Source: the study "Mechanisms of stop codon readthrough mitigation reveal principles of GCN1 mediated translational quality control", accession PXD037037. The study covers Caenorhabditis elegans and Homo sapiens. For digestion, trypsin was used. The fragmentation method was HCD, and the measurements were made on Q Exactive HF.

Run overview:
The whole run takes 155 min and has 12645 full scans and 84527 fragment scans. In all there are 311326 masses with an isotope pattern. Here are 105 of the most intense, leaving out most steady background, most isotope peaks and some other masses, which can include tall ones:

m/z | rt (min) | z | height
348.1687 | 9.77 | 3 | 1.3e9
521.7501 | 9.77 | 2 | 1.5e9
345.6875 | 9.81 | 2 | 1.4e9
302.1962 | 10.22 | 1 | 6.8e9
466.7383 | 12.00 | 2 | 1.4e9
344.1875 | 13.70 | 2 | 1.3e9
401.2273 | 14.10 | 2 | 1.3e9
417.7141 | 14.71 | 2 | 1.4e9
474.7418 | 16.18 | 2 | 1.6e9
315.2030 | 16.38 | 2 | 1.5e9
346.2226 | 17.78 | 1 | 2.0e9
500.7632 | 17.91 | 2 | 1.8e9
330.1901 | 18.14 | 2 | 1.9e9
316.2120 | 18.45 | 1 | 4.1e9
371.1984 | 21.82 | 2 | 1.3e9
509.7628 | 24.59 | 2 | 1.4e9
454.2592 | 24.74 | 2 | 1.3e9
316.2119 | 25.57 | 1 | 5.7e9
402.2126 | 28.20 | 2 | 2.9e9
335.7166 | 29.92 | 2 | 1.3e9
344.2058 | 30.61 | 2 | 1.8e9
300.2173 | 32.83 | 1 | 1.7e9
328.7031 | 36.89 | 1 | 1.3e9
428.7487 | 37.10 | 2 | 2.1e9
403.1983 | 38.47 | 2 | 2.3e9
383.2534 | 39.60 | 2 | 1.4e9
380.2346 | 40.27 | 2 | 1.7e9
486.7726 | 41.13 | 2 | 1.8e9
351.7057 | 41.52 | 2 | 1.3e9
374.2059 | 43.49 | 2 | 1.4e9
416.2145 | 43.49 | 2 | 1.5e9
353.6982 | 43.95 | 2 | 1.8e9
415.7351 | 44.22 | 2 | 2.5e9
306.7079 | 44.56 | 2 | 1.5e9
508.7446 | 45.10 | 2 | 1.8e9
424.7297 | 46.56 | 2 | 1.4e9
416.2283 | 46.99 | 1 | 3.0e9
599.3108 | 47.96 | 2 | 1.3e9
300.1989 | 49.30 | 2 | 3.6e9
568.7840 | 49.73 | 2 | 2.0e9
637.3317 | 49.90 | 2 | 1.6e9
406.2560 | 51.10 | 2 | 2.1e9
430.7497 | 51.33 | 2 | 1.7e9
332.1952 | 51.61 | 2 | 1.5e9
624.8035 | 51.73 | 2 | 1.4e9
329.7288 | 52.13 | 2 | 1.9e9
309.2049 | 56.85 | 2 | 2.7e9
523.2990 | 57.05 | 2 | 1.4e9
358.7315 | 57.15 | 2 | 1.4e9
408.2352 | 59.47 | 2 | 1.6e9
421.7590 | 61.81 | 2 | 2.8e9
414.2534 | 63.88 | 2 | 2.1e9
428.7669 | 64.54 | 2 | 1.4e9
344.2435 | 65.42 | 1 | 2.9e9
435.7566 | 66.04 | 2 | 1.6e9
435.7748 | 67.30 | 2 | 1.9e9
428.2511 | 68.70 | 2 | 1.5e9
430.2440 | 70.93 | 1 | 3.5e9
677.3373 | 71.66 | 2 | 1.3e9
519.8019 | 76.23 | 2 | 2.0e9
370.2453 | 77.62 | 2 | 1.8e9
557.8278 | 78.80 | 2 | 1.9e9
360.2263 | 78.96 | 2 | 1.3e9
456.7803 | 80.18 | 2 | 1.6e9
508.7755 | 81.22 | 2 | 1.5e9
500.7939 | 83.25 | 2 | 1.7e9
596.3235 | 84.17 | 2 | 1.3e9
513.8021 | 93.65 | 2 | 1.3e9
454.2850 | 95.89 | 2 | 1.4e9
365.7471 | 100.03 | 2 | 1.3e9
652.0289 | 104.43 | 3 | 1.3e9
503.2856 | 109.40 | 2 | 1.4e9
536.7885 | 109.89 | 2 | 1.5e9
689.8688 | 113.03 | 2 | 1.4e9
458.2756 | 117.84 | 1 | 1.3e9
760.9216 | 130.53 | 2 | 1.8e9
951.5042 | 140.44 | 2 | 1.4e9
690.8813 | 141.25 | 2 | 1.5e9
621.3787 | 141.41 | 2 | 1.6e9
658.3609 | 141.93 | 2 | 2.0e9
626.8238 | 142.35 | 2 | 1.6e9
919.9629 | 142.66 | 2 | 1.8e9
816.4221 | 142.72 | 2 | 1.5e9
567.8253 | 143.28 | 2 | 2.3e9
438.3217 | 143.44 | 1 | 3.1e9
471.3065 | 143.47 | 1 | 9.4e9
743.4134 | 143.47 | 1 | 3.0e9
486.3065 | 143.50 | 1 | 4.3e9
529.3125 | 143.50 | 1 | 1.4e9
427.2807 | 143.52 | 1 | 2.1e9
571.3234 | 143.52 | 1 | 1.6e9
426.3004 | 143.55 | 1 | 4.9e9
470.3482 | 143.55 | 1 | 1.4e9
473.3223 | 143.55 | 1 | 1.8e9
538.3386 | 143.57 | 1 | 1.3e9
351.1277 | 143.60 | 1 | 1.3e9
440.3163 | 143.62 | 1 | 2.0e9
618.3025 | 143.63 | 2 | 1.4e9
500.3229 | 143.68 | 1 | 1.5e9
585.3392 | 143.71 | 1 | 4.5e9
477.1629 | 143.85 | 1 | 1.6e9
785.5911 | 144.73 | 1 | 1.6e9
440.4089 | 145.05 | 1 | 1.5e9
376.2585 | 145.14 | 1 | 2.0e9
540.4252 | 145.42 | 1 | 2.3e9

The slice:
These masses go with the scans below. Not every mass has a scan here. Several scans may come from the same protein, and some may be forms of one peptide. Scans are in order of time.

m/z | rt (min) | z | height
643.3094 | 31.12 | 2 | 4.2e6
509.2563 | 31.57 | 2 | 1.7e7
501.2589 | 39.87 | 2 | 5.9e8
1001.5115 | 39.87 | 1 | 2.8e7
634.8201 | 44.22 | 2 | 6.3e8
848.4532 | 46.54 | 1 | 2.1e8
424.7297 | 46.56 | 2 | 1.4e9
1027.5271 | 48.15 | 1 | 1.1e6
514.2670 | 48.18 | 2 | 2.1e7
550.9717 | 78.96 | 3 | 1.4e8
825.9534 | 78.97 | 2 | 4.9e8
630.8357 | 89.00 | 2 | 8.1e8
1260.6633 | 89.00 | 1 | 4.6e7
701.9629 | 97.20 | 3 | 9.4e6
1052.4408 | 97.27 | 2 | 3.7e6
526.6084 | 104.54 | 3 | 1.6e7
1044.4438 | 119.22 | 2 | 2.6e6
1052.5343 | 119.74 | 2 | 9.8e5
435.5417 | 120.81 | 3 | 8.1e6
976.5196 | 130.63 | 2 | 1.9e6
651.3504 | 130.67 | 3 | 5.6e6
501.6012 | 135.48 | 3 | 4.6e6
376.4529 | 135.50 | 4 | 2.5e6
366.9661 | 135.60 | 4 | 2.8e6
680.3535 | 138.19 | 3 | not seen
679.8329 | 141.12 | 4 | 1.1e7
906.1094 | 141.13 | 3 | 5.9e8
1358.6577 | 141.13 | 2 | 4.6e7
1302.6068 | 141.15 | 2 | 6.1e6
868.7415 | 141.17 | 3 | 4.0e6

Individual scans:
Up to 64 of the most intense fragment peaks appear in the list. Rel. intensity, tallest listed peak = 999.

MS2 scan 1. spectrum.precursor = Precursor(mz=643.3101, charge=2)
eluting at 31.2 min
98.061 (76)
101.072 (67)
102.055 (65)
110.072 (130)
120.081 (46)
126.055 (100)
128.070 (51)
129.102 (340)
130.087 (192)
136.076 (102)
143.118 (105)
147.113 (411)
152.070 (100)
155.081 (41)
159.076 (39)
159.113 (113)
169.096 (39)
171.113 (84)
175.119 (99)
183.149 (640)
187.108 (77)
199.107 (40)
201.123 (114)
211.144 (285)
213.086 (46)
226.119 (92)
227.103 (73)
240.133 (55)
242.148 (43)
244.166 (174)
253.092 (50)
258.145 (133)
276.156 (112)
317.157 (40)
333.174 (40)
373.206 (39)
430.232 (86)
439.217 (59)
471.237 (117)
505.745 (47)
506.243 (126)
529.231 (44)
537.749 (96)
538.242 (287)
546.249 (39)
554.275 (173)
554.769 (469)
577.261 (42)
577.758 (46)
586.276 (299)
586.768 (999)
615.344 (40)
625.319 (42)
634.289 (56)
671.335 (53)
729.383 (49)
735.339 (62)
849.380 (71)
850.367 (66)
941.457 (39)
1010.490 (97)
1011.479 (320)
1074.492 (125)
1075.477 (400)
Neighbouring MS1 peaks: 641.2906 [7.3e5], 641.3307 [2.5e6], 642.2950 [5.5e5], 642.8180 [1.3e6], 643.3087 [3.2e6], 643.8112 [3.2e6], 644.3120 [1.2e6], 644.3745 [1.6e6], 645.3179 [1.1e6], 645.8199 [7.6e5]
What each peak is: 586.768 [y11++]; 183.149 [a2]; 554.769 [y11-CH4SO++]; 147.113 [y1]; 1075.477 [y10]; 129.102 [y1-H2O]; 1011.479 [y10-CH4SO]; 538.242 [y10++]; 211.144 [b2]; 130.087 [y1-NH3]; 258.145 [y2-H2O]; 506.243 [y10-CH4SO++]; 276.156 [y2]; 226.119 [int PQ]; 430.232 [y4]; 227.103 [int PE]; 101.072 [immonium Q]; 850.367 [y8]; 102.055 [immonium E]; 735.339 [y7]; 634.289 [y6]; 671.335 [y7-CH4SO]; 577.758 [y11-H2O++]; 529.231 [y10-H2O++]; 577.261 [y5]; 155.081 [int GP]; 199.107 [int PE-CO]; 159.076 [int TG]; 373.206 [y3]
Proposed sequence: LPPQN(deam)TGM(ox)GPEK, 70% / LPPQ(deam)NTGM(ox)GPEK, 30%
Localization is not certain.
Source protein: Large ribosomal subunit protein uL10 (rplp-0, Q93572)

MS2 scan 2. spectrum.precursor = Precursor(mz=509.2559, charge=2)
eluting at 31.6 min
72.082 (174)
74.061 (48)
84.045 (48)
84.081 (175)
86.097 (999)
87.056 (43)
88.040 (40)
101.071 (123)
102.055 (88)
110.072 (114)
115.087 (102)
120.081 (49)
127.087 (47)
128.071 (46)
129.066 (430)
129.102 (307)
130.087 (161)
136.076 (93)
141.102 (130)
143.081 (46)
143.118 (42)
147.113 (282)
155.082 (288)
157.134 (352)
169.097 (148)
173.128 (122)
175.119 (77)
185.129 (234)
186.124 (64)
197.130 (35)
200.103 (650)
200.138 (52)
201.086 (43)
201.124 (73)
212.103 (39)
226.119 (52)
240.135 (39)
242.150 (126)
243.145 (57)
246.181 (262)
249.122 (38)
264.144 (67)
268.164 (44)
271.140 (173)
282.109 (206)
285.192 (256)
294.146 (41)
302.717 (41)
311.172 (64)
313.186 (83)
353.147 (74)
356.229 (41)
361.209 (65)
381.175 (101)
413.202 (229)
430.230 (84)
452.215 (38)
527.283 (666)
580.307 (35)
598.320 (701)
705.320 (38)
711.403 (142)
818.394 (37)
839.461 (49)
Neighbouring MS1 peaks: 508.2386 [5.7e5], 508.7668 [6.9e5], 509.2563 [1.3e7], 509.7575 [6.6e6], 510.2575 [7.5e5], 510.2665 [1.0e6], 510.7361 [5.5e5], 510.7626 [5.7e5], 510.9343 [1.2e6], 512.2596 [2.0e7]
What each peak is: 86.097 [immonium L/I]; 200.103 [b3]; 129.066 [b2]; 129.102 [y1-H2O]; 147.113 [y1]; 246.181 [y2]; 285.192 [a4]; 84.081 [immonium K-NH3]; 72.082 [immonium V]; 130.087 [y1-NH3]; 242.150 [int GAI]; 101.071 [a2]; 313.186 [b4]; 361.209 [y3]; 88.040 [immonium D]; 705.320 [y6]
Proposed sequence: AGAIAP(ox)C(cam)DVK, 75%
Source protein: Large ribosomal subunit protein uL10 (rplp-0, Q93572), if the peptide is right

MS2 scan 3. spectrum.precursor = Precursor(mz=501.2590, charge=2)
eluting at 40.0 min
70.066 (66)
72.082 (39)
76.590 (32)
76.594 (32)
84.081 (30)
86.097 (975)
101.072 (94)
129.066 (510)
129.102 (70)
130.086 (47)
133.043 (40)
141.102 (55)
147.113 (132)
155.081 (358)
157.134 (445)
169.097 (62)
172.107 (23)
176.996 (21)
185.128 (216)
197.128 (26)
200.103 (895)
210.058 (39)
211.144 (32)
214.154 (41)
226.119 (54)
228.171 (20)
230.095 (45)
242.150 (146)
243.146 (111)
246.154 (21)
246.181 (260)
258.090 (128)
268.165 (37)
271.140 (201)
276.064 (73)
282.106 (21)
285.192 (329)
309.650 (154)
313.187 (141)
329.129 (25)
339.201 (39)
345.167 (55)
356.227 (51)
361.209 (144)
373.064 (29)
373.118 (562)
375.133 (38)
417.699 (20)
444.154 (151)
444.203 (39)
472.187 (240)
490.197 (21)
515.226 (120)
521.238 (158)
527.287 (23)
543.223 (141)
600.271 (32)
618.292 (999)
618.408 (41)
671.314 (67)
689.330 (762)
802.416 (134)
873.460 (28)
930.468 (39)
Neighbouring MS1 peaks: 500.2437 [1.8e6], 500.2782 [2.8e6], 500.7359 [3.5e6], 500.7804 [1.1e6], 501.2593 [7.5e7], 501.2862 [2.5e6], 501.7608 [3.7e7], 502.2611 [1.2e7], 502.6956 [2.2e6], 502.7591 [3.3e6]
What each peak is: 618.292 [y5]; 86.097 [immonium L/I]; 200.103 [b3]; 689.330 [y6]; 373.118 [int PC(cam)D]; 129.066 [b2]; 157.134 [int AI-CO]; 285.192 [a4]; 246.181 [y2]; 472.187 [int PC(cam)DV]; 185.128 [int AI]; 521.238 [y4]; 309.650 [y5++]; 444.154 [int APC(cam)D]; 242.150 [int GAI]; 361.209 [y3]; 313.187 [b4]; 802.416 [y7]; 147.113 [y1]; 258.090 [int PC(cam)]; 101.072 [a2]; 276.064 [int C(cam)D]; 129.102 [y1-H2O]; 671.314 [y6-H2O]; 70.066 [immonium P]; 169.097 [int AP]; 141.102 [int AP-CO]; 345.167 [y6++]; 130.086 [y1-NH3]; 230.095 [int PC(cam)-CO]; 133.043 [immonium C(cam)]; 72.082 [immonium V]; 930.468 [y9]; 375.133 [int C(cam)DV]; 84.081 [immonium K-NH3]; 329.129 [int APC(cam)]; 172.107 [a3]; 228.171 [y2-H2O]
Proposed sequence: AGAIAPC(cam)DVK, 99%
Source protein: Large ribosomal subunit protein uL10 (rplp-0, Q93572)

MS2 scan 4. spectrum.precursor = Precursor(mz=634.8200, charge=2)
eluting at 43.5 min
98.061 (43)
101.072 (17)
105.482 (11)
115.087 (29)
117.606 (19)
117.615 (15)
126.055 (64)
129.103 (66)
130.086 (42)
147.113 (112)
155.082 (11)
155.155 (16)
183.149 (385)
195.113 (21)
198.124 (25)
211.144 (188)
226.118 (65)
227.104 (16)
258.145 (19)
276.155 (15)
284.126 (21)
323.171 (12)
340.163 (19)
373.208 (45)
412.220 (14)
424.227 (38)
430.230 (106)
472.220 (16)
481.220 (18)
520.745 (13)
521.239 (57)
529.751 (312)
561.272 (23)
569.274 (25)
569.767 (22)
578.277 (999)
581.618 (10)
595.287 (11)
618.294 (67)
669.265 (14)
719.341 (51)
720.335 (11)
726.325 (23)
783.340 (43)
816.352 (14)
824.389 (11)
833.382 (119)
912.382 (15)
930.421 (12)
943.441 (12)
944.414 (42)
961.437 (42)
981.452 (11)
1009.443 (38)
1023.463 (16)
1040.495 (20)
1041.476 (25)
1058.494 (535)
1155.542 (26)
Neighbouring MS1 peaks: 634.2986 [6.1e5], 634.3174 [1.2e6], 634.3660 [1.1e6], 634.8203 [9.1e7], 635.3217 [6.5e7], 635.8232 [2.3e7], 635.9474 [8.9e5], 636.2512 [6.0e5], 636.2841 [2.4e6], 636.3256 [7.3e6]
What each peak is: 578.277 [y11++]; 1058.494 [y10]; 183.149 [a2]; 529.751 [y10++]; 211.144 [b2]; 833.382 [y8]; 147.113 [y1]; 430.230 [y4]; 618.294 [y6]; 129.103 [y1-H2O]; 226.118 [int PQ]; 521.239 [y10-NH3++]; 719.341 [y7]; 373.208 [y3]; 944.414 [y9-NH3]; 961.437 [y9]; 130.086 [y1-NH3]; 1155.542 [y11]; 1041.476 [y10-NH3]; 569.274 [y11-H2O++]; 198.124 [int PQ-CO]; 561.272 [y5]; 569.767 [y11-NH3++]; 284.126 [int GPE]; 195.113 [int PP]; 258.145 [y2-H2O]; 340.163 [int PQN]; 481.220 [y9++]; 101.072 [immonium Q]; 227.104 [int PE]; 472.220 [y9-H2O++]; 276.155 [y2]; 816.352 [y8-NH3]; 412.220 [y4-H2O]; 520.745 [y10-H2O++]; 323.171 [int PPQ]; 595.287 [int PPQNTG]; 155.082 [int GP]
Proposed sequence: LPPQNTGMGPEK, 99%
Source protein: Large ribosomal subunit protein uL10 (rplp-0, Q93572)

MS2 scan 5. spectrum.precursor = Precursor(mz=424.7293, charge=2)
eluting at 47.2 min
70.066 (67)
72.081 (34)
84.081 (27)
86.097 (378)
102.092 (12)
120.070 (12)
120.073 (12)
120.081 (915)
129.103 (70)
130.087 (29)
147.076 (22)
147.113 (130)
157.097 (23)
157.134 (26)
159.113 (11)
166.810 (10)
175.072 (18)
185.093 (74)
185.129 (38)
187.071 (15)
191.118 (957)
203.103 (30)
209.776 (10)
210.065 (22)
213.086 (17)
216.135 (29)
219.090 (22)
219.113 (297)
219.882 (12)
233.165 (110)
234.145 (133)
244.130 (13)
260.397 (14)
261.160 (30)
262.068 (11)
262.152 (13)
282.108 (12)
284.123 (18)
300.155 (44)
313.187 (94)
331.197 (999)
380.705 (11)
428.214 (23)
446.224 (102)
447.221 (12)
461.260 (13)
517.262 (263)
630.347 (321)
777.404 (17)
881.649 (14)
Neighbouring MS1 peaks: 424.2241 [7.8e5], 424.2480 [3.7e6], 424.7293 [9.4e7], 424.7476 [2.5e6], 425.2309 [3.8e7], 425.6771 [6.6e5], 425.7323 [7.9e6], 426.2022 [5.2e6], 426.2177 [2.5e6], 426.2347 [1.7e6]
What each peak is: 331.197 [y3]; 191.118 [a2]; 120.081 [immonium F]; 86.097 [immonium L/I]; 630.347 [y6]; 219.113 [b2]; 517.262 [y5]; 234.145 [y2]; 147.113 [y1]; 233.165 [int FI-CO]; 446.224 [y4]; 313.187 [y3-H2O]; 185.093 [int PS]; 129.103 [y1-H2O]; 70.066 [immonium P]; 300.155 [int IAD]; 185.129 [int IA]; 261.160 [int FI]; 216.135 [y2-H2O]; 130.087 [y1-NH3]; 84.081 [immonium K-NH3]; 157.134 [int IA-CO]; 157.097 [int PS-CO]; 428.214 [y4-H2O]; 284.123 [int ADP]; 213.086 [int DP]; 187.071 [int AD]; 447.221 [int FIAD]
Proposed sequence: AFIADPSK, 99%
Source protein: Large ribosomal subunit protein uL10 (rplp-0, Q93572)

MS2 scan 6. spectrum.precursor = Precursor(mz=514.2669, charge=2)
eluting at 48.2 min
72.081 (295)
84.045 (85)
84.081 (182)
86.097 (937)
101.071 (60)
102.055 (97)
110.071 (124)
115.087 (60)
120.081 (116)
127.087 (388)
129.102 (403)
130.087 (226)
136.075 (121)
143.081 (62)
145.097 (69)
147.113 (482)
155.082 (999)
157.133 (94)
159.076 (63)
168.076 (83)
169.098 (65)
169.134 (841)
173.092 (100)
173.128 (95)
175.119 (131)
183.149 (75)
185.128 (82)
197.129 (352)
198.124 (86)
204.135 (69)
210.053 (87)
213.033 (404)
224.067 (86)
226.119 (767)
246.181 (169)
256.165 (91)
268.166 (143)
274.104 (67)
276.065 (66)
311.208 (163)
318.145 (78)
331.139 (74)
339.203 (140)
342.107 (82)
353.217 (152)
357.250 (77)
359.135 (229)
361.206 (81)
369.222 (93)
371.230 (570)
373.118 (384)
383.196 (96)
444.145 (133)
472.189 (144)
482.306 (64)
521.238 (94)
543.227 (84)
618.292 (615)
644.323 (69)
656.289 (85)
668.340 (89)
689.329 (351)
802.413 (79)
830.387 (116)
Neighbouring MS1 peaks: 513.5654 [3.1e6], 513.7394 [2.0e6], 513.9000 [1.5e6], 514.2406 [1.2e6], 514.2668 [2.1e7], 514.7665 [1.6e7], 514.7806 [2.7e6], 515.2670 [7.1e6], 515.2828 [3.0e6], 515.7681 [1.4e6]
Relative to scan 3, the neutral mass is about 26.02 Da heavier. Shared peaks include scan 3's y1, y2, y3, y4, y5, y6 and y7. Shifted by that mass: that scan's b2 to 155.082, b3 to 226.119, b4 to 339.203.
What each peak is: 155.082 [b2]; 86.097 [immonium L/I]; 226.119 [b3]; 618.292 [y5]; 147.113 [y1]; 129.102 [y1-H2O]; 127.087 [a2]; 373.118 [int PC(cam)D]; 689.329 [y6]; 72.081 [immonium V]; 130.087 [y1-NH3]; 84.081 [immonium K-NH3]; 246.181 [y2]; 311.208 [a4]; 353.217 [int AIAP]; 472.189 [int PC(cam)DV]; 339.203 [b4]; 157.133 [int AI-CO]; 521.238 [y4]; 256.165 [int AIA]; 198.124 [a3]; 185.128 [int AI]; 361.206 [y3]; 802.413 [y7]; 276.065 [int C(cam)D]; 169.098 [int AP]
Proposed sequence: (+26)-AGAIAPC(cam)DVK, 85%
Source protein: Large ribosomal subunit protein uL10 (rplp-0, Q93572)

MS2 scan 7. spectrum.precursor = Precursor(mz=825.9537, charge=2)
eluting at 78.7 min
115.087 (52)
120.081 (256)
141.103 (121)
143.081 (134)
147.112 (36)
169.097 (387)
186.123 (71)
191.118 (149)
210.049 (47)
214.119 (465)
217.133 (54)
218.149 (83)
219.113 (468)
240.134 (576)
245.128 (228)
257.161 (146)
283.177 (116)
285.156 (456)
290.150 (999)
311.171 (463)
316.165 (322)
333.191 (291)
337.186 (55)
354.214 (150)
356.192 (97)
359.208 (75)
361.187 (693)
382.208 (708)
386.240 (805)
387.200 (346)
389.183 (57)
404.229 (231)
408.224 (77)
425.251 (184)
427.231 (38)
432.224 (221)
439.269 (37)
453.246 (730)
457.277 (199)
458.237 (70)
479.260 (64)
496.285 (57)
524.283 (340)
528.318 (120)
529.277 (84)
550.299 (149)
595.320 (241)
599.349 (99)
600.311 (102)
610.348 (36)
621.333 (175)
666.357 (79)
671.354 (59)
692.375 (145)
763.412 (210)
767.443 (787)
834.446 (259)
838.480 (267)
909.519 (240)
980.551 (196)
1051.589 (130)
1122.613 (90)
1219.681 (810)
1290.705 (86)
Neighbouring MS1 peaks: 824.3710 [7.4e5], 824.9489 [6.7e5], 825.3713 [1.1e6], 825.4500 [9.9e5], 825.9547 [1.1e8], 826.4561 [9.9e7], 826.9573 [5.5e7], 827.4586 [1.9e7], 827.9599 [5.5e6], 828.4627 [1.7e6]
What each peak is: 290.150 [b3]; 1219.681 [y15]; 386.240 [y4]; 767.443 [y9]; 453.246 [int PAAAAA]; 382.208 [int PAAAA]; 361.187 [b4]; 240.134 [int AAP]; 219.113 [b2]; 214.119 [int AAA]; 311.171 [int AAAP]; 285.156 [int AAAA]; 169.097 [int AP]; 333.191 [a4]; 838.480 [y10]; 120.081 [immonium F]; 909.519 [y11]; 404.229 [a5]; 432.224 [b5]; 457.277 [y5]; 980.551 [y12]; 191.118 [a2]; 143.081 [int AA]; 1051.589 [y13]; 141.103 [int AP-CO]; 528.318 [y6]; 600.311 [b7]; 599.349 [y7]; 1122.613 [y14]; 1290.705 [y16]; 529.277 [b6]; 218.149 [y2]; 479.260 [int PAAAAP]; 671.354 [b8]; 115.087 [int AA-CO]; 147.112 [y1]; 610.348 [y15++]
Proposed sequence: FAAAAPAAAAAPAAAAPAAK, 99%
Source protein: Large ribosomal subunit protein uL10 (rplp-0, Q93572)

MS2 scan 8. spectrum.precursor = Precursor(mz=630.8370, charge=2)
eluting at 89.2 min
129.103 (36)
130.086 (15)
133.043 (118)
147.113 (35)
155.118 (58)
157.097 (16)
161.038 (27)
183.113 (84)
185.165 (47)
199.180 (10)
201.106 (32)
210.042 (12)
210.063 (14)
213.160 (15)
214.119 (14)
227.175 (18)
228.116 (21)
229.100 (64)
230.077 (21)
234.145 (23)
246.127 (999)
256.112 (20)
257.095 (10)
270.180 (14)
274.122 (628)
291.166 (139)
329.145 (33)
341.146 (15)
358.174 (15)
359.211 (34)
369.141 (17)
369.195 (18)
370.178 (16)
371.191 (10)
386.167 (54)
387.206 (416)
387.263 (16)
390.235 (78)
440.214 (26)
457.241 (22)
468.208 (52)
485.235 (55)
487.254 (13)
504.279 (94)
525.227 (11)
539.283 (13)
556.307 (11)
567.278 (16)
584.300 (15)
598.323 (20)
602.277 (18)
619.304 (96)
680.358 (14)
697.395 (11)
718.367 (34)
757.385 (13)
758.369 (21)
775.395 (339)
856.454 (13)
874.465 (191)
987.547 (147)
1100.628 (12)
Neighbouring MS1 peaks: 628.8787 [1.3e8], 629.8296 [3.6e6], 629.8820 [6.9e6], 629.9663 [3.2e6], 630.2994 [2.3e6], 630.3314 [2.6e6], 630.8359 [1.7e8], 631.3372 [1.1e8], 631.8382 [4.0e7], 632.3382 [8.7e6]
What each peak is: 246.127 [a2]; 274.122 [b2]; 387.206 [b3]; 775.395 [y8]; 874.465 [y9]; 987.547 [y10]; 291.166 [y3]; 133.043 [a1]; 619.304 [y6]; 504.279 [y5]; 390.235 [y4]; 386.167 [int GVDN]; 185.165 [int LV-CO]; 129.103 [y1-H2O]; 147.113 [y1]; 718.367 [y7]; 359.211 [a3]; 329.145 [int VDN]; 234.145 [y2]; 758.369 [y8-NH3]; 230.077 [int DN]; 256.112 [b2-H2O]; 369.195 [b3-H2O]; 227.175 [int LL]; 602.277 [y6-NH3]; 157.097 [int VG]; 358.174 [int NVGS]; 213.160 [int LV]; 130.086 [y1-NH3]; 270.180 [int LVG]; 214.119 [int NV]; 487.254 [y5-NH3]; 757.385 [b7]; 856.454 [y9-H2O]; 1100.628 [y11]; 371.191 [int VGVD]; 199.180 [int LL-CO]
Proposed sequence: C(cam)LLVGVDNVGSK, 99%
Source protein: Large ribosomal subunit protein uL10 (rplp-0, Q93572)

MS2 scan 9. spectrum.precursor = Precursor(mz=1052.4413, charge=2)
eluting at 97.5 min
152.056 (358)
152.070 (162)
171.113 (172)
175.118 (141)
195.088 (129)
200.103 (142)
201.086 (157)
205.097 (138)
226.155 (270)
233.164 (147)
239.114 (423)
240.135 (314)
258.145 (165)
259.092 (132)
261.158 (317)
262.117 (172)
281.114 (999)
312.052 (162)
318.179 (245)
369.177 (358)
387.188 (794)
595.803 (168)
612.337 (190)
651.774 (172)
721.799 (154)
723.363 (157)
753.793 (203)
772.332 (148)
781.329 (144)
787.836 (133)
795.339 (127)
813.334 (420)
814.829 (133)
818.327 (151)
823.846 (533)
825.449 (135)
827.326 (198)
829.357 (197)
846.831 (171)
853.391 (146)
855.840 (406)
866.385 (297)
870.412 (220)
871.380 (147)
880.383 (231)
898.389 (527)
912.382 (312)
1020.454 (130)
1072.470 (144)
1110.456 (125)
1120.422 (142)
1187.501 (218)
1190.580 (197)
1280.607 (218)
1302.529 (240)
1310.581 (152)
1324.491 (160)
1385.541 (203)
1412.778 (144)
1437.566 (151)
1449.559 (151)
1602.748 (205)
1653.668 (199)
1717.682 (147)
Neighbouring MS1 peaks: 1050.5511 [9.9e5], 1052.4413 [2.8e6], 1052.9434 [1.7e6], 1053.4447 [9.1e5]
What each peak is: 281.114 [y2]; 387.188 [b3]; 855.840 [b15++]; 369.177 [b3-H2O]; 261.158 [int LF]; 240.135 [b2-H2O]; 912.382 [b16++]; 226.155 [int PK]; 318.179 [int FGL]; 1302.529 [b11]; 870.412 [b7]; 1187.501 [b10]; 753.793 [b13++]; 1653.668 [b14]; 827.326 [b14++]; 612.337 [b5]; 171.113 [int GL]; 651.774 [b11++]; 262.117 [int GFG]; 846.831 [b15-H2O++]; 258.145 [b2]; 723.363 [b6-H2O]; 1449.559 [b12]; 818.327 [b14-H2O++]; 1717.682 [y15]; 233.164 [int LF-CO]; 853.391 [b7-NH3]; 1072.470 [b9]; 205.097 [int GF]; 259.092 [int EE]
Proposed sequence: KEEPKEESDDDM(ox)GFGLFD, 99%
Source protein: Large ribosomal subunit protein uL10 (rplp-0, Q93572) (or a close relative)

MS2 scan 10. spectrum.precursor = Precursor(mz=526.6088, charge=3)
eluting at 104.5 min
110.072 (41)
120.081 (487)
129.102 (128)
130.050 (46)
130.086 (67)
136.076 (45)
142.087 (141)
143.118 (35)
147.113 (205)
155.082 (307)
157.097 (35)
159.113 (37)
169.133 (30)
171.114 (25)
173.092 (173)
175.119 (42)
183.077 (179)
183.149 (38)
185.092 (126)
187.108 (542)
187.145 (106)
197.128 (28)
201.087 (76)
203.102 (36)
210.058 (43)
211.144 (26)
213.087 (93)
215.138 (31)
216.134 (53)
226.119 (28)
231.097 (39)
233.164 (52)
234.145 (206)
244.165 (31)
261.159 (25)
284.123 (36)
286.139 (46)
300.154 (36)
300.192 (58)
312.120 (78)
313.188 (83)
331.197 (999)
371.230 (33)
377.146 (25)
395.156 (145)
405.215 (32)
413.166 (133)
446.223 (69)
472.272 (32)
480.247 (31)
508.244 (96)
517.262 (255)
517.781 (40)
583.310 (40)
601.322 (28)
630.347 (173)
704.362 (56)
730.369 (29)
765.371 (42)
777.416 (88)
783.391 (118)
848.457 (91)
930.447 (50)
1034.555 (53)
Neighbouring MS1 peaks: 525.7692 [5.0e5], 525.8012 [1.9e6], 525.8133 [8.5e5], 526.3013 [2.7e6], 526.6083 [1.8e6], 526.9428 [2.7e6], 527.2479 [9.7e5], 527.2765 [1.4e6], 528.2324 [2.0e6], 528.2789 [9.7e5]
Against scan 5, this peptide measures about 729.36 Da heavier. The peaks in common include scan 5's y1, y2, y3, y4, y5 and y6.
What each peak is: 331.197 [y3]; 120.081 [immonium F]; 517.262 [y5]; 234.145 [y2]; 147.113 [y1]; 183.077 [b2-H2O]; 630.347 [y6]; 173.092 [a2]; 413.166 [b4-H2O]; 129.102 [y1-H2O]; 185.092 [int PS]; 783.391 [b7-H2O]; 187.145 [int TI-CO]; 213.087 [int DP]; 848.457 [y8]; 777.416 [y7]; 313.188 [y3-H2O]; 312.120 [b3-H2O]; 201.087 [b2]; 446.223 [y4]; 130.086 [y1-NH3]; 300.192 [int IK(cm)]; 216.134 [y2-H2O]; 1034.555 [y9]; 233.164 [int FI-CO]; 930.447 [b8-H2O]; 517.781 [y9++]; 231.097 [int ET]; 300.154 [int IAD]; 284.123 [int ADP]; 203.102 [int ET-CO]; 157.097 [y3-H2O++]; 371.230 [int IK(cm)A]; 405.215 [int K(cm)AF]; 215.138 [int TI]; 730.369 [b6]; 197.128 [int TI-H2O]; 261.159 [int FI]
Proposed sequence: EAETIK(cm)AFIADPSK, 75%
Source protein: Large ribosomal subunit protein uL10 (rplp-0, Q93572), if the peptide is right

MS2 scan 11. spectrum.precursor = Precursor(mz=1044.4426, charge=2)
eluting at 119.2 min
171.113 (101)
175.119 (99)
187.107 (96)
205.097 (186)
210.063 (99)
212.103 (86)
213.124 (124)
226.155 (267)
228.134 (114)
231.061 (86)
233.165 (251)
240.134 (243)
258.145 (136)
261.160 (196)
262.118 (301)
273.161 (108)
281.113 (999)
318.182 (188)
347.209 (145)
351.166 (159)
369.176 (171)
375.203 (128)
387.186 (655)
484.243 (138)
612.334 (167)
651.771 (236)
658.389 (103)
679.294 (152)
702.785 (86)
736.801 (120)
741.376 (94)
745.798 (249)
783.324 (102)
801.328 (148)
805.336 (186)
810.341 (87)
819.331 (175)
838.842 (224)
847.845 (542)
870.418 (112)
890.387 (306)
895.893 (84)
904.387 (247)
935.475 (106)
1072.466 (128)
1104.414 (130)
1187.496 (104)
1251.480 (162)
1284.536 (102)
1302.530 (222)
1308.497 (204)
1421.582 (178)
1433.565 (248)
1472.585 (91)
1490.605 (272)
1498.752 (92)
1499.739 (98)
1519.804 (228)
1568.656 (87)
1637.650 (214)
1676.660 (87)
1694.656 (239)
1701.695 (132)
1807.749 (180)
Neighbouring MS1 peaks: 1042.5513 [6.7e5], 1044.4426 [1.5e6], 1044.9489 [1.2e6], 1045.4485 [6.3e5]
Against scan 9, this peptide measures about 16.00 Da lighter. The peaks in common include scan 9's b3, b5, b7, b9, b10, b11, b11++ and y2. Moved by the same mass, divided by the ion's charge: scan 9's b12 to 1433.565, b13++ to 745.798, b14 to 1637.650, b14++ to 819.331, b15++ to 847.845.
What each peak is: 281.113 [y2]; 387.186 [b3]; 847.845 [b15++]; 262.118 [int GFG]; 1490.605 [b13]; 226.155 [int PK]; 233.165 [int LF-CO]; 745.798 [b13++]; 1433.565 [b12]; 904.387 [b16++]; 240.134 [b2-H2O]; 1694.656 [b15]; 651.771 [b11++]; 838.842 [b15-H2O++]; 1302.530 [b11]; 1637.650 [b14]; 261.160 [int LF]; 318.182 [int FGL]; 205.097 [int GF]; 1807.749 [b16]; 819.331 [b14++]; 369.176 [b3-H2O]; 612.334 [b5]; 484.243 [b4]; 258.145 [b2]; 1701.695 [y15]; 1072.466 [b9]; 375.203 [int GFGL]; 736.801 [b13-H2O++]; 870.418 [b7]; 1187.496 [b10]; 1284.536 [b11-H2O]; 171.113 [int GL]; 741.376 [b6]; 1472.585 [b13-H2O]; 1676.660 [b15-H2O]; 810.341 [b14-H2O++]; 231.061 [int DD]
Proposed sequence: KEEPKEESDDDMGFGLFD, 99%
Source protein: Large ribosomal subunit protein uL10 (rplp-0, Q93572) (or a close relative)

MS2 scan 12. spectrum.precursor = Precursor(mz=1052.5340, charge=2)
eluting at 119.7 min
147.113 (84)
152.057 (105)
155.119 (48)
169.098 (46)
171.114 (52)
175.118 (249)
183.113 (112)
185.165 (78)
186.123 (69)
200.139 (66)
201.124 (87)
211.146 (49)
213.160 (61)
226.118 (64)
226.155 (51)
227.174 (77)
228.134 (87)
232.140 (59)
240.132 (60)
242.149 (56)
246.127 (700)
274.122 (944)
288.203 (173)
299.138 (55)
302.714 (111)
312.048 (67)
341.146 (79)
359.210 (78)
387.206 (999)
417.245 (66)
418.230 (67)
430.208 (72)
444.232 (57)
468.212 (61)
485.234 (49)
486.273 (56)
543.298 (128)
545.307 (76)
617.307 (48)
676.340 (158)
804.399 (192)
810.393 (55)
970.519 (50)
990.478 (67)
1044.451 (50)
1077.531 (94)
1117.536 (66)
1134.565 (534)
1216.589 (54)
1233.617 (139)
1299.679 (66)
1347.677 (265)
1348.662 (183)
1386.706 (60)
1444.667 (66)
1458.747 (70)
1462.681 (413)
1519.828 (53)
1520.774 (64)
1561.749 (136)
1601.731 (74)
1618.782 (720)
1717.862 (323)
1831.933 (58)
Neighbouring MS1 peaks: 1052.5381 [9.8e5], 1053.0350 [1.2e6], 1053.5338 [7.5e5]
Against scan 8, this peptide measures about 843.39 Da heavier. Recurring here: that scan's b2 and b3. Shifted by that mass: that scan's y2 to 1077.531 (y8 here), y3 to 1134.565 (y9 here), y4 to 1233.617 (y10 here), y5 to 1347.677 (y11 here), y6 to 1462.681 (y12 here).
What each peak is: 387.206 [b3]; 274.122 [b2]; 1618.782 [y14]; 246.127 [a2]; 1134.565 [y9]; 1462.681 [y12]; 1717.862 [y15]; 1347.677 [y11]; 175.118 [y1]; 804.399 [y6]; 288.203 [y2]; 676.340 [y5]; 1233.617 [y10]; 1561.749 [y13]; 543.298 [b5]; 1077.531 [y8]; 359.210 [a3]; 185.165 [int LV-CO]; 227.174 [int LL]; 545.307 [y4]; 1601.731 [y14-NH3]; 1117.536 [y9-NH3]; 1444.667 [y12-H2O]; 417.245 [y3]; 213.160 [int LV]; 486.273 [b4]; 1216.589 [y10-NH3]; 970.519 [b9]; 617.307 [y10++]
Proposed sequence: C(cam)LLVGVDNVGSK(cm)QMQEIR, 75%
Source protein: Large ribosomal subunit protein uL10 (rplp-0, Q93572), if the peptide is right

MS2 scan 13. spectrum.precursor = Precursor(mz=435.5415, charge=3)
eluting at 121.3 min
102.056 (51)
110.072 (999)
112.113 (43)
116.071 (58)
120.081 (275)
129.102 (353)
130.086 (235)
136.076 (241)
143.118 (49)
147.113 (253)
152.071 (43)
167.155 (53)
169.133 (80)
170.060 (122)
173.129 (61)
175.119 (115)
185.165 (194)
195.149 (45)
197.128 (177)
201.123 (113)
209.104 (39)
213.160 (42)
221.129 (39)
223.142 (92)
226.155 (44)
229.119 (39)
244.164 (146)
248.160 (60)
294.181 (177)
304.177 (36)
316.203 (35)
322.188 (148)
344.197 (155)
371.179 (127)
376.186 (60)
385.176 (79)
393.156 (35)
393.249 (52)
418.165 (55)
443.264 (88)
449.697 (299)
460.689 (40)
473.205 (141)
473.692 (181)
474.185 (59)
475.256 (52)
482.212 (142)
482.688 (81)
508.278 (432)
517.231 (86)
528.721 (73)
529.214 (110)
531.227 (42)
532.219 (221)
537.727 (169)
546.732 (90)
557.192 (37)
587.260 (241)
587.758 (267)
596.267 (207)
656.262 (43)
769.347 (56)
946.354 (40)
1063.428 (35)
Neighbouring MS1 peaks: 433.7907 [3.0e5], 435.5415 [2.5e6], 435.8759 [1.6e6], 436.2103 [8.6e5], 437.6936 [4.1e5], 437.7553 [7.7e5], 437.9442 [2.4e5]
What each peak is: 129.102 [y1-H2O]; 120.081 [immonium F]; 587.758 [y9-NH3++]; 147.113 [y1]; 136.076 [immonium Y]; 587.260 [y9-H2O++]; 130.086 [y1-NH3]; 596.267 [y9++]; 185.165 [a2]; 537.727 [y8-H2O++]; 244.164 [y2]; 482.212 [y7++]; 473.205 [y7-H2O++]; 546.732 [y8++]; 769.347 [b6]; 102.056 [immonium E]; 195.149 [b2-H2O]; 226.155 [y2-H2O]; 213.160 [b2]; 557.192 [int ELFE(ca)]
Proposed sequence: LVELFEEYPK with a calcium ion in place of two protons (+37.947 Da); the site is not settled, 90%
Source protein: Large ribosomal subunit protein uL10 (rplp-0, Q93572)

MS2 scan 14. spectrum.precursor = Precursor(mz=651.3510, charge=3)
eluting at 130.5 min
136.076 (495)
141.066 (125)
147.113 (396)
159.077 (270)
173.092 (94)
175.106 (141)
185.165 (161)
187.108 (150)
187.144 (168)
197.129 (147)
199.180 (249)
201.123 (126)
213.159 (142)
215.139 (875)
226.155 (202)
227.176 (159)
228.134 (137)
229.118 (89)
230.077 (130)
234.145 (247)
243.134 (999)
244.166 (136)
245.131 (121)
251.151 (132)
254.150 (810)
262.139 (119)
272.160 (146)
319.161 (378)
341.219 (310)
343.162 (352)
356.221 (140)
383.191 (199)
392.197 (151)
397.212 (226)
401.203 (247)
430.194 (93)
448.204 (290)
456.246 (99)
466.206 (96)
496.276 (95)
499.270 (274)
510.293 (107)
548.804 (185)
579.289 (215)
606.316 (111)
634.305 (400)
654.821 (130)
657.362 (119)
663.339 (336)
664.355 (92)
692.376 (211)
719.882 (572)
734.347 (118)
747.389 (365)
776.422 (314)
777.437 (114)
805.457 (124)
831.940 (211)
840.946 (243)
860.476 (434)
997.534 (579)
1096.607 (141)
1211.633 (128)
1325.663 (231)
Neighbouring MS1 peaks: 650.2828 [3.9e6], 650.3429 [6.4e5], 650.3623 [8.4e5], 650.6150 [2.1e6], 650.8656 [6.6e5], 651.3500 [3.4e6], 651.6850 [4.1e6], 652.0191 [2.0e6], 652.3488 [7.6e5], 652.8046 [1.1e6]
What each peak is: 243.134 [int IE]; 215.139 [int TI]; 254.150 [b3-H2O]; 997.534 [y8]; 719.882 [y12++]; 860.476 [y7]; 634.305 [y5]; 147.113 [y1]; 319.161 [y3]; 747.389 [y6]; 343.162 [int LND]; 663.339 [y11++]; 776.422 [y13++]; 341.219 [int ILN]; 448.204 [y4]; 499.270 [y8++]; 159.077 [b2]; 199.180 [int IL-CO]; 401.203 [b4]; 840.946 [y14++]; 1325.663 [y11]; 831.940 [y14-H2O++]; 383.191 [b4-H2O]; 548.804 [y9++]; 187.144 [int TI-CO]; 227.176 [int IL]; 197.129 [int TI-H2O]; 272.160 [b3]; 1096.607 [y9]; 356.221 [int IEI]; 228.134 [int LN]; 244.166 [a3]; 251.151 [int HL]; 654.821 [y11-NH3++]; 230.077 [int ND]; 1211.633 [y10]; 141.066 [b2-H2O]; 262.139 [y2]; 606.316 [y10++]; 456.246 [int ILND]; 466.206 [int NDVH]; 496.276 [b5-H2O]; 430.194 [y4-H2O]
Proposed sequence: GTIEILNDVHLIK(cm)EGDK, 75%
Source protein: Large ribosomal subunit protein uL10 (rplp-0, Q93572), if the peptide is right

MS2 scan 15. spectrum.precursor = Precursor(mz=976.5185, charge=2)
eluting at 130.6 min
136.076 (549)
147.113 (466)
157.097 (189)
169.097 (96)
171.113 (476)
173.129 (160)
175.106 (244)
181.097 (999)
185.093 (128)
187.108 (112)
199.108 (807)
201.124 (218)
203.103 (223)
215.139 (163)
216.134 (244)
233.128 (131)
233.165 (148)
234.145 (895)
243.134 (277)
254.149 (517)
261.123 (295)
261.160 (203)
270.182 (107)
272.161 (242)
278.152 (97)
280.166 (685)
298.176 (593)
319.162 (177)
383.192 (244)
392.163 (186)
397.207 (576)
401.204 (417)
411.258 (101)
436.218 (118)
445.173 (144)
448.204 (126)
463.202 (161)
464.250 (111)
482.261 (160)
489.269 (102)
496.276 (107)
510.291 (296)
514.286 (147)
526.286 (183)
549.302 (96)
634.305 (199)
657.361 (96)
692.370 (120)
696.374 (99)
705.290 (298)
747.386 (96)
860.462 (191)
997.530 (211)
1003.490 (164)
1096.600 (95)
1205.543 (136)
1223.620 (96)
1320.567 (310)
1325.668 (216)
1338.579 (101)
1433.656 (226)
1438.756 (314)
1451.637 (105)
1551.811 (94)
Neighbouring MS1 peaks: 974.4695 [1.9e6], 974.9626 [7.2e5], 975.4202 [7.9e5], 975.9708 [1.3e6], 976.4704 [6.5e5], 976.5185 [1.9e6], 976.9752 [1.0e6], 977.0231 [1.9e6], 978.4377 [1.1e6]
What each peak is: 254.149 [b3-H2O]; 147.113 [y1]; 401.204 [b4]; 1438.756 [y12]; 383.192 [b4-H2O]; 272.161 [b3]; 1325.668 [y11]; 997.530 [y8]; 634.305 [y5]; 319.162 [y3]; 514.286 [b5]; 448.204 [y4]; 496.276 [b5-H2O]; 747.386 [y6]; 1096.600 [y9]
Proposed sequence: GTIEILNDVHLIK(cm)EGDK, 75%
Source protein: Large ribosomal subunit protein uL10 (rplp-0, Q93572), if the peptide is right

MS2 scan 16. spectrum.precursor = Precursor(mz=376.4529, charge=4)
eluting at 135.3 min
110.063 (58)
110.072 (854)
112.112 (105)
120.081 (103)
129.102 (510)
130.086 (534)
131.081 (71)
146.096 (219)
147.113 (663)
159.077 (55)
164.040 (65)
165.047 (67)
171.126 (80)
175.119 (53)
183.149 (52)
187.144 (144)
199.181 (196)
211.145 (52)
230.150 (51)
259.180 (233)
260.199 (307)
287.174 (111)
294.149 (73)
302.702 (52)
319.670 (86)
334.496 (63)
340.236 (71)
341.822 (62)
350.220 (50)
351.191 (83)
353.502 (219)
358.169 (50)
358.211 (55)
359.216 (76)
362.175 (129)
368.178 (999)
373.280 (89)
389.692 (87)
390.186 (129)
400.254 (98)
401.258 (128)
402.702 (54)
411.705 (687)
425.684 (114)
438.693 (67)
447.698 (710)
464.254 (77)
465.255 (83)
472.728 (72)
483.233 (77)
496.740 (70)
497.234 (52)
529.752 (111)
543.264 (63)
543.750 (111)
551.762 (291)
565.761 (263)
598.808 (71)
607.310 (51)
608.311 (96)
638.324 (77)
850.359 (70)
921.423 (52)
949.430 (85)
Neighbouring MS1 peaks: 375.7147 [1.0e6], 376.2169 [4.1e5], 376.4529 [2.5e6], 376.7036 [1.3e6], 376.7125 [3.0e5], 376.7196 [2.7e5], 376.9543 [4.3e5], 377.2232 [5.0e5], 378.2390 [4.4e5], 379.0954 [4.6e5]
What each peak is: no assignments
Proposed sequence: unidentified

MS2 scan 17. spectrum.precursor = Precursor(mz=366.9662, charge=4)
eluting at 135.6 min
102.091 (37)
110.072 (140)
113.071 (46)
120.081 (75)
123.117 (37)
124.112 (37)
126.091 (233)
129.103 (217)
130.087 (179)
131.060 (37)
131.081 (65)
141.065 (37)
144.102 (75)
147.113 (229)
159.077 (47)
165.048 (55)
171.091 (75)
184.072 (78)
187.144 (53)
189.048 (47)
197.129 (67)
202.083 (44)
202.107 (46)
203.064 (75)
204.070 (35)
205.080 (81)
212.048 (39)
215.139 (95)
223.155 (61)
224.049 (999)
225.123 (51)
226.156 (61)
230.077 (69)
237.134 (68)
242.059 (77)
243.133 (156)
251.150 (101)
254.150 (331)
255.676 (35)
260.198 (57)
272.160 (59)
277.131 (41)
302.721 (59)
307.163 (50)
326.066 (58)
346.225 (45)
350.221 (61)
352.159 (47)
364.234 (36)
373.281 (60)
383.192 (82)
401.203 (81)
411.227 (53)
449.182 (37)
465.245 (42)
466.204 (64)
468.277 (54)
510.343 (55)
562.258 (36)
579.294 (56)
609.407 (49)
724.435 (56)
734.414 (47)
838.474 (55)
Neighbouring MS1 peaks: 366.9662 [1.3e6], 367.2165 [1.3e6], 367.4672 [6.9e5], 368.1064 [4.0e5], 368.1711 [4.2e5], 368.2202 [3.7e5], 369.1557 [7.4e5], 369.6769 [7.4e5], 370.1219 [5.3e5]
What each peak is: 254.150 [b3-H2O]; 147.113 [y1]; 129.103 [y1-H2O]; 130.087 [y1-NH3]; 110.072 [immonium H]; 383.192 [b4-H2O]; 401.203 [b4]; 131.081 [a2]; 466.204 [int NDVH]; 350.221 [int VHL]; 373.281 [y3]; 272.160 [b3]; 260.198 [y2]; 724.435 [y6]; 510.343 [y4]; 838.474 [y7]; 411.227 [y7-NH3++]; 187.144 [y3++]; 609.407 [y5]; 352.159 [int DVH]; 159.077 [b2]; 465.245 [int DVHL]; 141.065 [b2-H2O]; 364.234 [int HLI]; 255.676 [y4++]
Proposed sequence: GTIEILNDVHLIK, 99%
Source protein: Large ribosomal subunit protein uL10 (rplp-0, Q93572)

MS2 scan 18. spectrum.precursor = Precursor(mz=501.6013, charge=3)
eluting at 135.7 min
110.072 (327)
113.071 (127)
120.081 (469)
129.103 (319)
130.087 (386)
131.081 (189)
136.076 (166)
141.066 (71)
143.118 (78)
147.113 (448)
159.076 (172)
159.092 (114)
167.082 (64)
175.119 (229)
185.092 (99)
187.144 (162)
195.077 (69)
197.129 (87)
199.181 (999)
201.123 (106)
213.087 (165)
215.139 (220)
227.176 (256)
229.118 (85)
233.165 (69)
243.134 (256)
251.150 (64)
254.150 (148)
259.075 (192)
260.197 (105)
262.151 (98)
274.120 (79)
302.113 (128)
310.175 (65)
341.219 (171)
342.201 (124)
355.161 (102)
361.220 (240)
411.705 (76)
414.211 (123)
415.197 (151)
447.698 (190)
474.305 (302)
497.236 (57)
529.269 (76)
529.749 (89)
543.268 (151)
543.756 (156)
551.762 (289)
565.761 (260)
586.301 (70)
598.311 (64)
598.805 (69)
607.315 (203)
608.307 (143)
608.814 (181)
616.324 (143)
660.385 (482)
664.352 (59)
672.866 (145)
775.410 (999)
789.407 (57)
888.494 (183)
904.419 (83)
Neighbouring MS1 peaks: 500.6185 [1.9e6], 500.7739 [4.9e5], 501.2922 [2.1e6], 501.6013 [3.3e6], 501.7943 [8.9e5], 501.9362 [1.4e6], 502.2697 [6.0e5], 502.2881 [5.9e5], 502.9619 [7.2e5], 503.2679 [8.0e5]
What each peak is: 147.113 [y1]; 130.087 [y1-NH3]; 110.072 [immonium H]; 129.103 [y1-H2O]; 565.761 [b10++]; 607.315 [y10-H2O++]; 131.081 [a2]; 159.076 [b2]; 341.219 [int ILN]; 187.144 [y3++]; 254.150 [b3-H2O]; 672.866 [y11++]; 616.324 [y10++]; 260.197 [y2]; 141.066 [b2-H2O]; 664.352 [y11-NH3++]
Proposed sequence: GTIEILNDVHLIK plus a calcium ion in place of two protons (+37.947 Da), site not determined, 40%
Source protein: Large ribosomal subunit protein uL10 (rplp-0, Q93572), if the peptide is right

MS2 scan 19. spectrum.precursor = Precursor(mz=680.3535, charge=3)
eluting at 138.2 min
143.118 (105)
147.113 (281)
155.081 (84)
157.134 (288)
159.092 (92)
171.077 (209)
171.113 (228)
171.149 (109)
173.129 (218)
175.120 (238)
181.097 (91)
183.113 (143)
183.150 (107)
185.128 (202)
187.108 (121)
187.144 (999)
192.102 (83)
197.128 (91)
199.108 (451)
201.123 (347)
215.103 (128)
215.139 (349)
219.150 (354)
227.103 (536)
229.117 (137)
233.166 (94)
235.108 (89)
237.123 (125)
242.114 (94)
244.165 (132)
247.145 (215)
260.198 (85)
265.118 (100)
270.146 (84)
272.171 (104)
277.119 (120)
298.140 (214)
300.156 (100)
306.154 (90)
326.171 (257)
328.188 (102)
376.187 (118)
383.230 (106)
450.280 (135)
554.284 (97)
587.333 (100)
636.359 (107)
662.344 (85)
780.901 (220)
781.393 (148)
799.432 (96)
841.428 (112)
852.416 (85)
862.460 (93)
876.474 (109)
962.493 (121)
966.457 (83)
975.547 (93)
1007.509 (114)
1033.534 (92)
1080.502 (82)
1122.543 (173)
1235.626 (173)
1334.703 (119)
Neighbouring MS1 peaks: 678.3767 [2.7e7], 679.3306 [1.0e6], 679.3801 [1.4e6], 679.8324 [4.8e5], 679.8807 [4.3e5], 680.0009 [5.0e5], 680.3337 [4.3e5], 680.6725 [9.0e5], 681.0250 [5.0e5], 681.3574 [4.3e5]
What each peak is: 187.144 [a2]; 215.139 [b2]; 147.113 [y1]; 326.171 [int PEV]; 780.901 [y13++]; 1235.626 [y10]; 1122.543 [y9]; 1334.703 [y11]; 1007.509 [y8]; 876.474 [y7]; 328.188 [int VLD]; 554.284 [int PEVLD]; 197.128 [b2-H2O]
Proposed sequence: TLYTPEVLDMTTEELRK, 99%
Source protein: Large ribosomal subunit protein uL10 (rplp-0, Q93572)

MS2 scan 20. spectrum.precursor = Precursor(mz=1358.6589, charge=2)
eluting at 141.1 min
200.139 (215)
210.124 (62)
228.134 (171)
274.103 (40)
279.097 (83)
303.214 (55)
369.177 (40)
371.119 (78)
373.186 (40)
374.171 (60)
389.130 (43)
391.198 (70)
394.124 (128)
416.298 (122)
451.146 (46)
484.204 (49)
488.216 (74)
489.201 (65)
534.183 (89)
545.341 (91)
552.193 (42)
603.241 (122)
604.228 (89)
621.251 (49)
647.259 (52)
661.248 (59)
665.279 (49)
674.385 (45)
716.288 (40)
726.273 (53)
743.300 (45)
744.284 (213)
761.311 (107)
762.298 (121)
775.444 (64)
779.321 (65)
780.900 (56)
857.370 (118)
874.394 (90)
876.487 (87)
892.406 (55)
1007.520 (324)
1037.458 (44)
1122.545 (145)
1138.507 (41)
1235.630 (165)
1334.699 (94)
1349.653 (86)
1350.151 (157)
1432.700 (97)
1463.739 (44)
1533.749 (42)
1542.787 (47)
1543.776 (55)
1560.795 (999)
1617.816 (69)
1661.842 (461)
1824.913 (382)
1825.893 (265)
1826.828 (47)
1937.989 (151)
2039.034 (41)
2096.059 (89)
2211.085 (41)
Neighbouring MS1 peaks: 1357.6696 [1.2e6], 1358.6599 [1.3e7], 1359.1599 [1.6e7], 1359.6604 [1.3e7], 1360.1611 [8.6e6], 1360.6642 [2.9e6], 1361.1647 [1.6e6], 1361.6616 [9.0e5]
Against scan 19, the neutral mass is about 677.26 Da heavier. Recurring here: that scan's y8, y9, y10, y11 and y13++. Shifted by that mass: scan 19's b2 to 892.406 (b8 here).
What each peak is: 1560.795 [y13]; 1661.842 [y14]; 1824.913 [y15]; 1007.520 [y8]; 200.139 [a2]; 228.134 [b2]; 1235.630 [y10]; 1350.151 [precursor-NH3++]; 1937.989 [y16]; 1122.545 [y9]; 394.124 [int YDD]; 603.241 [b5-H2O]; 416.298 [y3]; 762.298 [b7-NH3]; 761.311 [b7-H2O]; 1334.699 [y11]; 545.341 [y4]; 874.394 [b8-H2O]; 604.228 [b5-NH3]; 2096.059 [y18]; 1349.653 [precursor-H2O++]; 279.097 [int YD]; 488.216 [b4-H2O]; 391.198 [b3]; 489.201 [b4-NH3]; 779.321 [b7]; 210.124 [b2-H2O]; 374.171 [b3-NH3]; 661.248 [b6-NH3]; 780.900 [y13++]; 892.406 [b8]; 1543.776 [y13-NH3]; 303.214 [y2]; 621.251 [b5]; 1542.787 [y13-H2O]; 451.146 [int YDDG]; 674.385 [y5]; 1037.458 [b9-H2O]; 1463.739 [y12]; 389.130 [int DDGT]; 2039.034 [y17]; 1138.507 [b10-H2O]; 2211.085 [y19]; 274.103 [int DGT]; 373.186 [b3-H2O]
Proposed sequence: QVYDDGTLYTPEVLDMTTEELRK, 99%
Source protein: Large ribosomal subunit protein uL10 (rplp-0, Q93572)

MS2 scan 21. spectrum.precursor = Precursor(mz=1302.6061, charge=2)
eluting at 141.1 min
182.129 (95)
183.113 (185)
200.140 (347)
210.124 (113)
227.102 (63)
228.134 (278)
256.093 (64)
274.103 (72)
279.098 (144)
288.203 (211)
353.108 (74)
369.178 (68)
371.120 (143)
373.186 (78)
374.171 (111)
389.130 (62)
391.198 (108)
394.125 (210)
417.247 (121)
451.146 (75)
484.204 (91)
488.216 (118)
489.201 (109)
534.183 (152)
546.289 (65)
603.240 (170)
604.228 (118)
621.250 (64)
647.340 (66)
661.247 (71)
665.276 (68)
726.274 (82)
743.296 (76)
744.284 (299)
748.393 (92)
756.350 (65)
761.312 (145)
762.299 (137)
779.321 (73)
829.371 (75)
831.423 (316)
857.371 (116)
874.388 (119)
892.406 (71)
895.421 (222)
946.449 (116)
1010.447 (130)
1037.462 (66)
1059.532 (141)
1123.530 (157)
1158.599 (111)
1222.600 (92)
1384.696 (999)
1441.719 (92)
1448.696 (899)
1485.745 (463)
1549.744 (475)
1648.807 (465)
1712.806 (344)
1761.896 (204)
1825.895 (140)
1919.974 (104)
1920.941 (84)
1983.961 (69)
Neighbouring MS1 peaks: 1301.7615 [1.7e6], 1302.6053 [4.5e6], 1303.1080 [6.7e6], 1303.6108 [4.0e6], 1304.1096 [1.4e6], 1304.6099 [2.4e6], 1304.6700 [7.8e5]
Relative to scan 20, this peptide measures about 112.11 Da lighter. Shared peaks include that scan's b2, b3, b5, b7 and b8. Shifted by that mass: scan 20's y8 to 895.421 (y7 here), y9 to 1010.447 (y8 here), y10 to 1123.530 (y9 here), y11 to 1222.600 (y10 here), y13 to 1448.696 (y12 here).
What each peak is: 1384.696 [y12-CH4SO]; 1448.696 [y12]; 1549.744 [y13]; 1648.807 [y14-CH4SO]; 1485.745 [y13-CH4SO]; 200.140 [a2]; 1712.806 [y14]; 831.423 [y7-CH4SO]; 228.134 [b2]; 895.421 [y7]; 288.203 [y2]; 394.125 [int YDD]; 1761.896 [y15-CH4SO]; 603.240 [b5-H2O]; 1123.530 [y9]; 761.312 [b7-H2O]; 279.098 [int YD]; 1059.532 [y9-CH4SO]; 1825.895 [y15]; 762.299 [b7-NH3]; 1010.447 [y8]; 417.247 [y3]; 874.388 [b8-H2O]; 604.228 [b5-NH3]; 488.216 [b4-H2O]; 946.449 [y8-CH4SO]; 210.124 [b2-H2O]; 374.171 [b3-NH3]; 1158.599 [y10-CH4SO]; 489.201 [b4-NH3]; 391.198 [b3]; 1919.974 [y17-CH4SO]; 1222.600 [y10]; 373.186 [b3-H2O]; 451.146 [int YDDG]; 779.321 [b7]; 274.103 [int DGT]; 661.247 [b6-NH3]; 892.406 [b8]; 1983.961 [y17]; 1037.462 [b9-H2O]; 647.340 [y5]; 546.289 [y4]; 621.250 [b5]; 256.093 [int DGT-H2O]; 227.102 [int PE]; 389.130 [int DDGT]
Proposed sequence: QVYDDGTLYTPEVLDM(ox)TTEELR, 99%
Source protein: Large ribosomal subunit protein uL10 (rplp-0, Q93572)

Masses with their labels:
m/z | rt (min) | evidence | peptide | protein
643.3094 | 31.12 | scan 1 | LPPQN(deam)TGM(ox)GPEK (site uncertain) | rplp-0
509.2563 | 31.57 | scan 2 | AGAIAP(ox)C(cam)DVK (uncertain) | rplp-0, if the peptide is right
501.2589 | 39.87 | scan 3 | AGAIAPC(cam)DVK | rplp-0
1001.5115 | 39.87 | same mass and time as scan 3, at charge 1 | AGAIAPC(cam)DVK | rplp-0
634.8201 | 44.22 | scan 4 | LPPQNTGMGPEK | rplp-0
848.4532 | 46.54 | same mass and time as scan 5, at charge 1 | AFIADPSK | rplp-0
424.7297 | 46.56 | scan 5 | AFIADPSK | rplp-0
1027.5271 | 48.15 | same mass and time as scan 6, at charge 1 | (+26)-AGAIAPC(cam)DVK | rplp-0
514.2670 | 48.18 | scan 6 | (+26)-AGAIAPC(cam)DVK | rplp-0
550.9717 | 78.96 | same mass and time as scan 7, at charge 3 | FAAAAPAAAAAPAAAAPAAK | rplp-0
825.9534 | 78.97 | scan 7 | FAAAAPAAAAAPAAAAPAAK | rplp-0
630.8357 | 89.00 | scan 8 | C(cam)LLVGVDNVGSK | rplp-0
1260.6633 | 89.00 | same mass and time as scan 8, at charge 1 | C(cam)LLVGVDNVGSK | rplp-0
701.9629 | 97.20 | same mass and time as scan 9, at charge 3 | KEEPKEESDDDM(ox)GFGLFD | rplp-0 (or a close relative)
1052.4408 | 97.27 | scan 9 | KEEPKEESDDDM(ox)GFGLFD | rplp-0 (or a close relative)
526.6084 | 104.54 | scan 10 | EAETIK(cm)AFIADPSK (uncertain) | rplp-0, if the peptide is right
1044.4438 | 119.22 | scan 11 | KEEPKEESDDDMGFGLFD | rplp-0 (or a close relative)
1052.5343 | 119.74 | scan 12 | C(cam)LLVGVDNVGSK(cm)QMQEIR (uncertain) | rplp-0, if the peptide is right
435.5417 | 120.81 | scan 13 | LVELFEEYPK plus a calcium ion in place of two protons (+37.947 Da), site not determined | rplp-0
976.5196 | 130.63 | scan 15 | GTIEILNDVHLIK(cm)EGDK (uncertain) | rplp-0, if the peptide is right
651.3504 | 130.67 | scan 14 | GTIEILNDVHLIK(cm)EGDK (uncertain) | rplp-0, if the peptide is right
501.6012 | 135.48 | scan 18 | GTIEILNDVHLIK with a calcium ion in place of two protons (+37.947 Da) (unlocalised) (only a guess) | rplp-0, if the peptide is right
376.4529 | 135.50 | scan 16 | unknown | -
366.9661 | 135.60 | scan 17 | GTIEILNDVHLIK | rplp-0
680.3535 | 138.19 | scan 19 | TLYTPEVLDMTTEELRK | rplp-0
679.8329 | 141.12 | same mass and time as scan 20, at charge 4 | QVYDDGTLYTPEVLDMTTEELRK | rplp-0
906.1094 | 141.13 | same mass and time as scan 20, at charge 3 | QVYDDGTLYTPEVLDMTTEELRK | rplp-0
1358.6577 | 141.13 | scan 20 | QVYDDGTLYTPEVLDMTTEELRK | rplp-0
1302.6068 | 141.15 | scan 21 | QVYDDGTLYTPEVLDM(ox)TTEELR | rplp-0
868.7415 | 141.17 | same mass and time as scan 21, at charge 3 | QVYDDGTLYTPEVLDM(ox)TTEELR | rplp-0

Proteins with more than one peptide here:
- Scans 1, 3, 4, 5, 6, 7, 8, 9, 11, 13, 17, 19, 20 and 21: 11 peptides of Large ribosomal subunit protein uL10 (rplp-0, Q93572). These scans cover residues 17-38, 113-134, 150-162, 191-213 and 267-312 of its 312 residues. 1 of the peptides could also come from a close relative. Scans 2, 10, 12, 14, 15 and 18 may belong here too.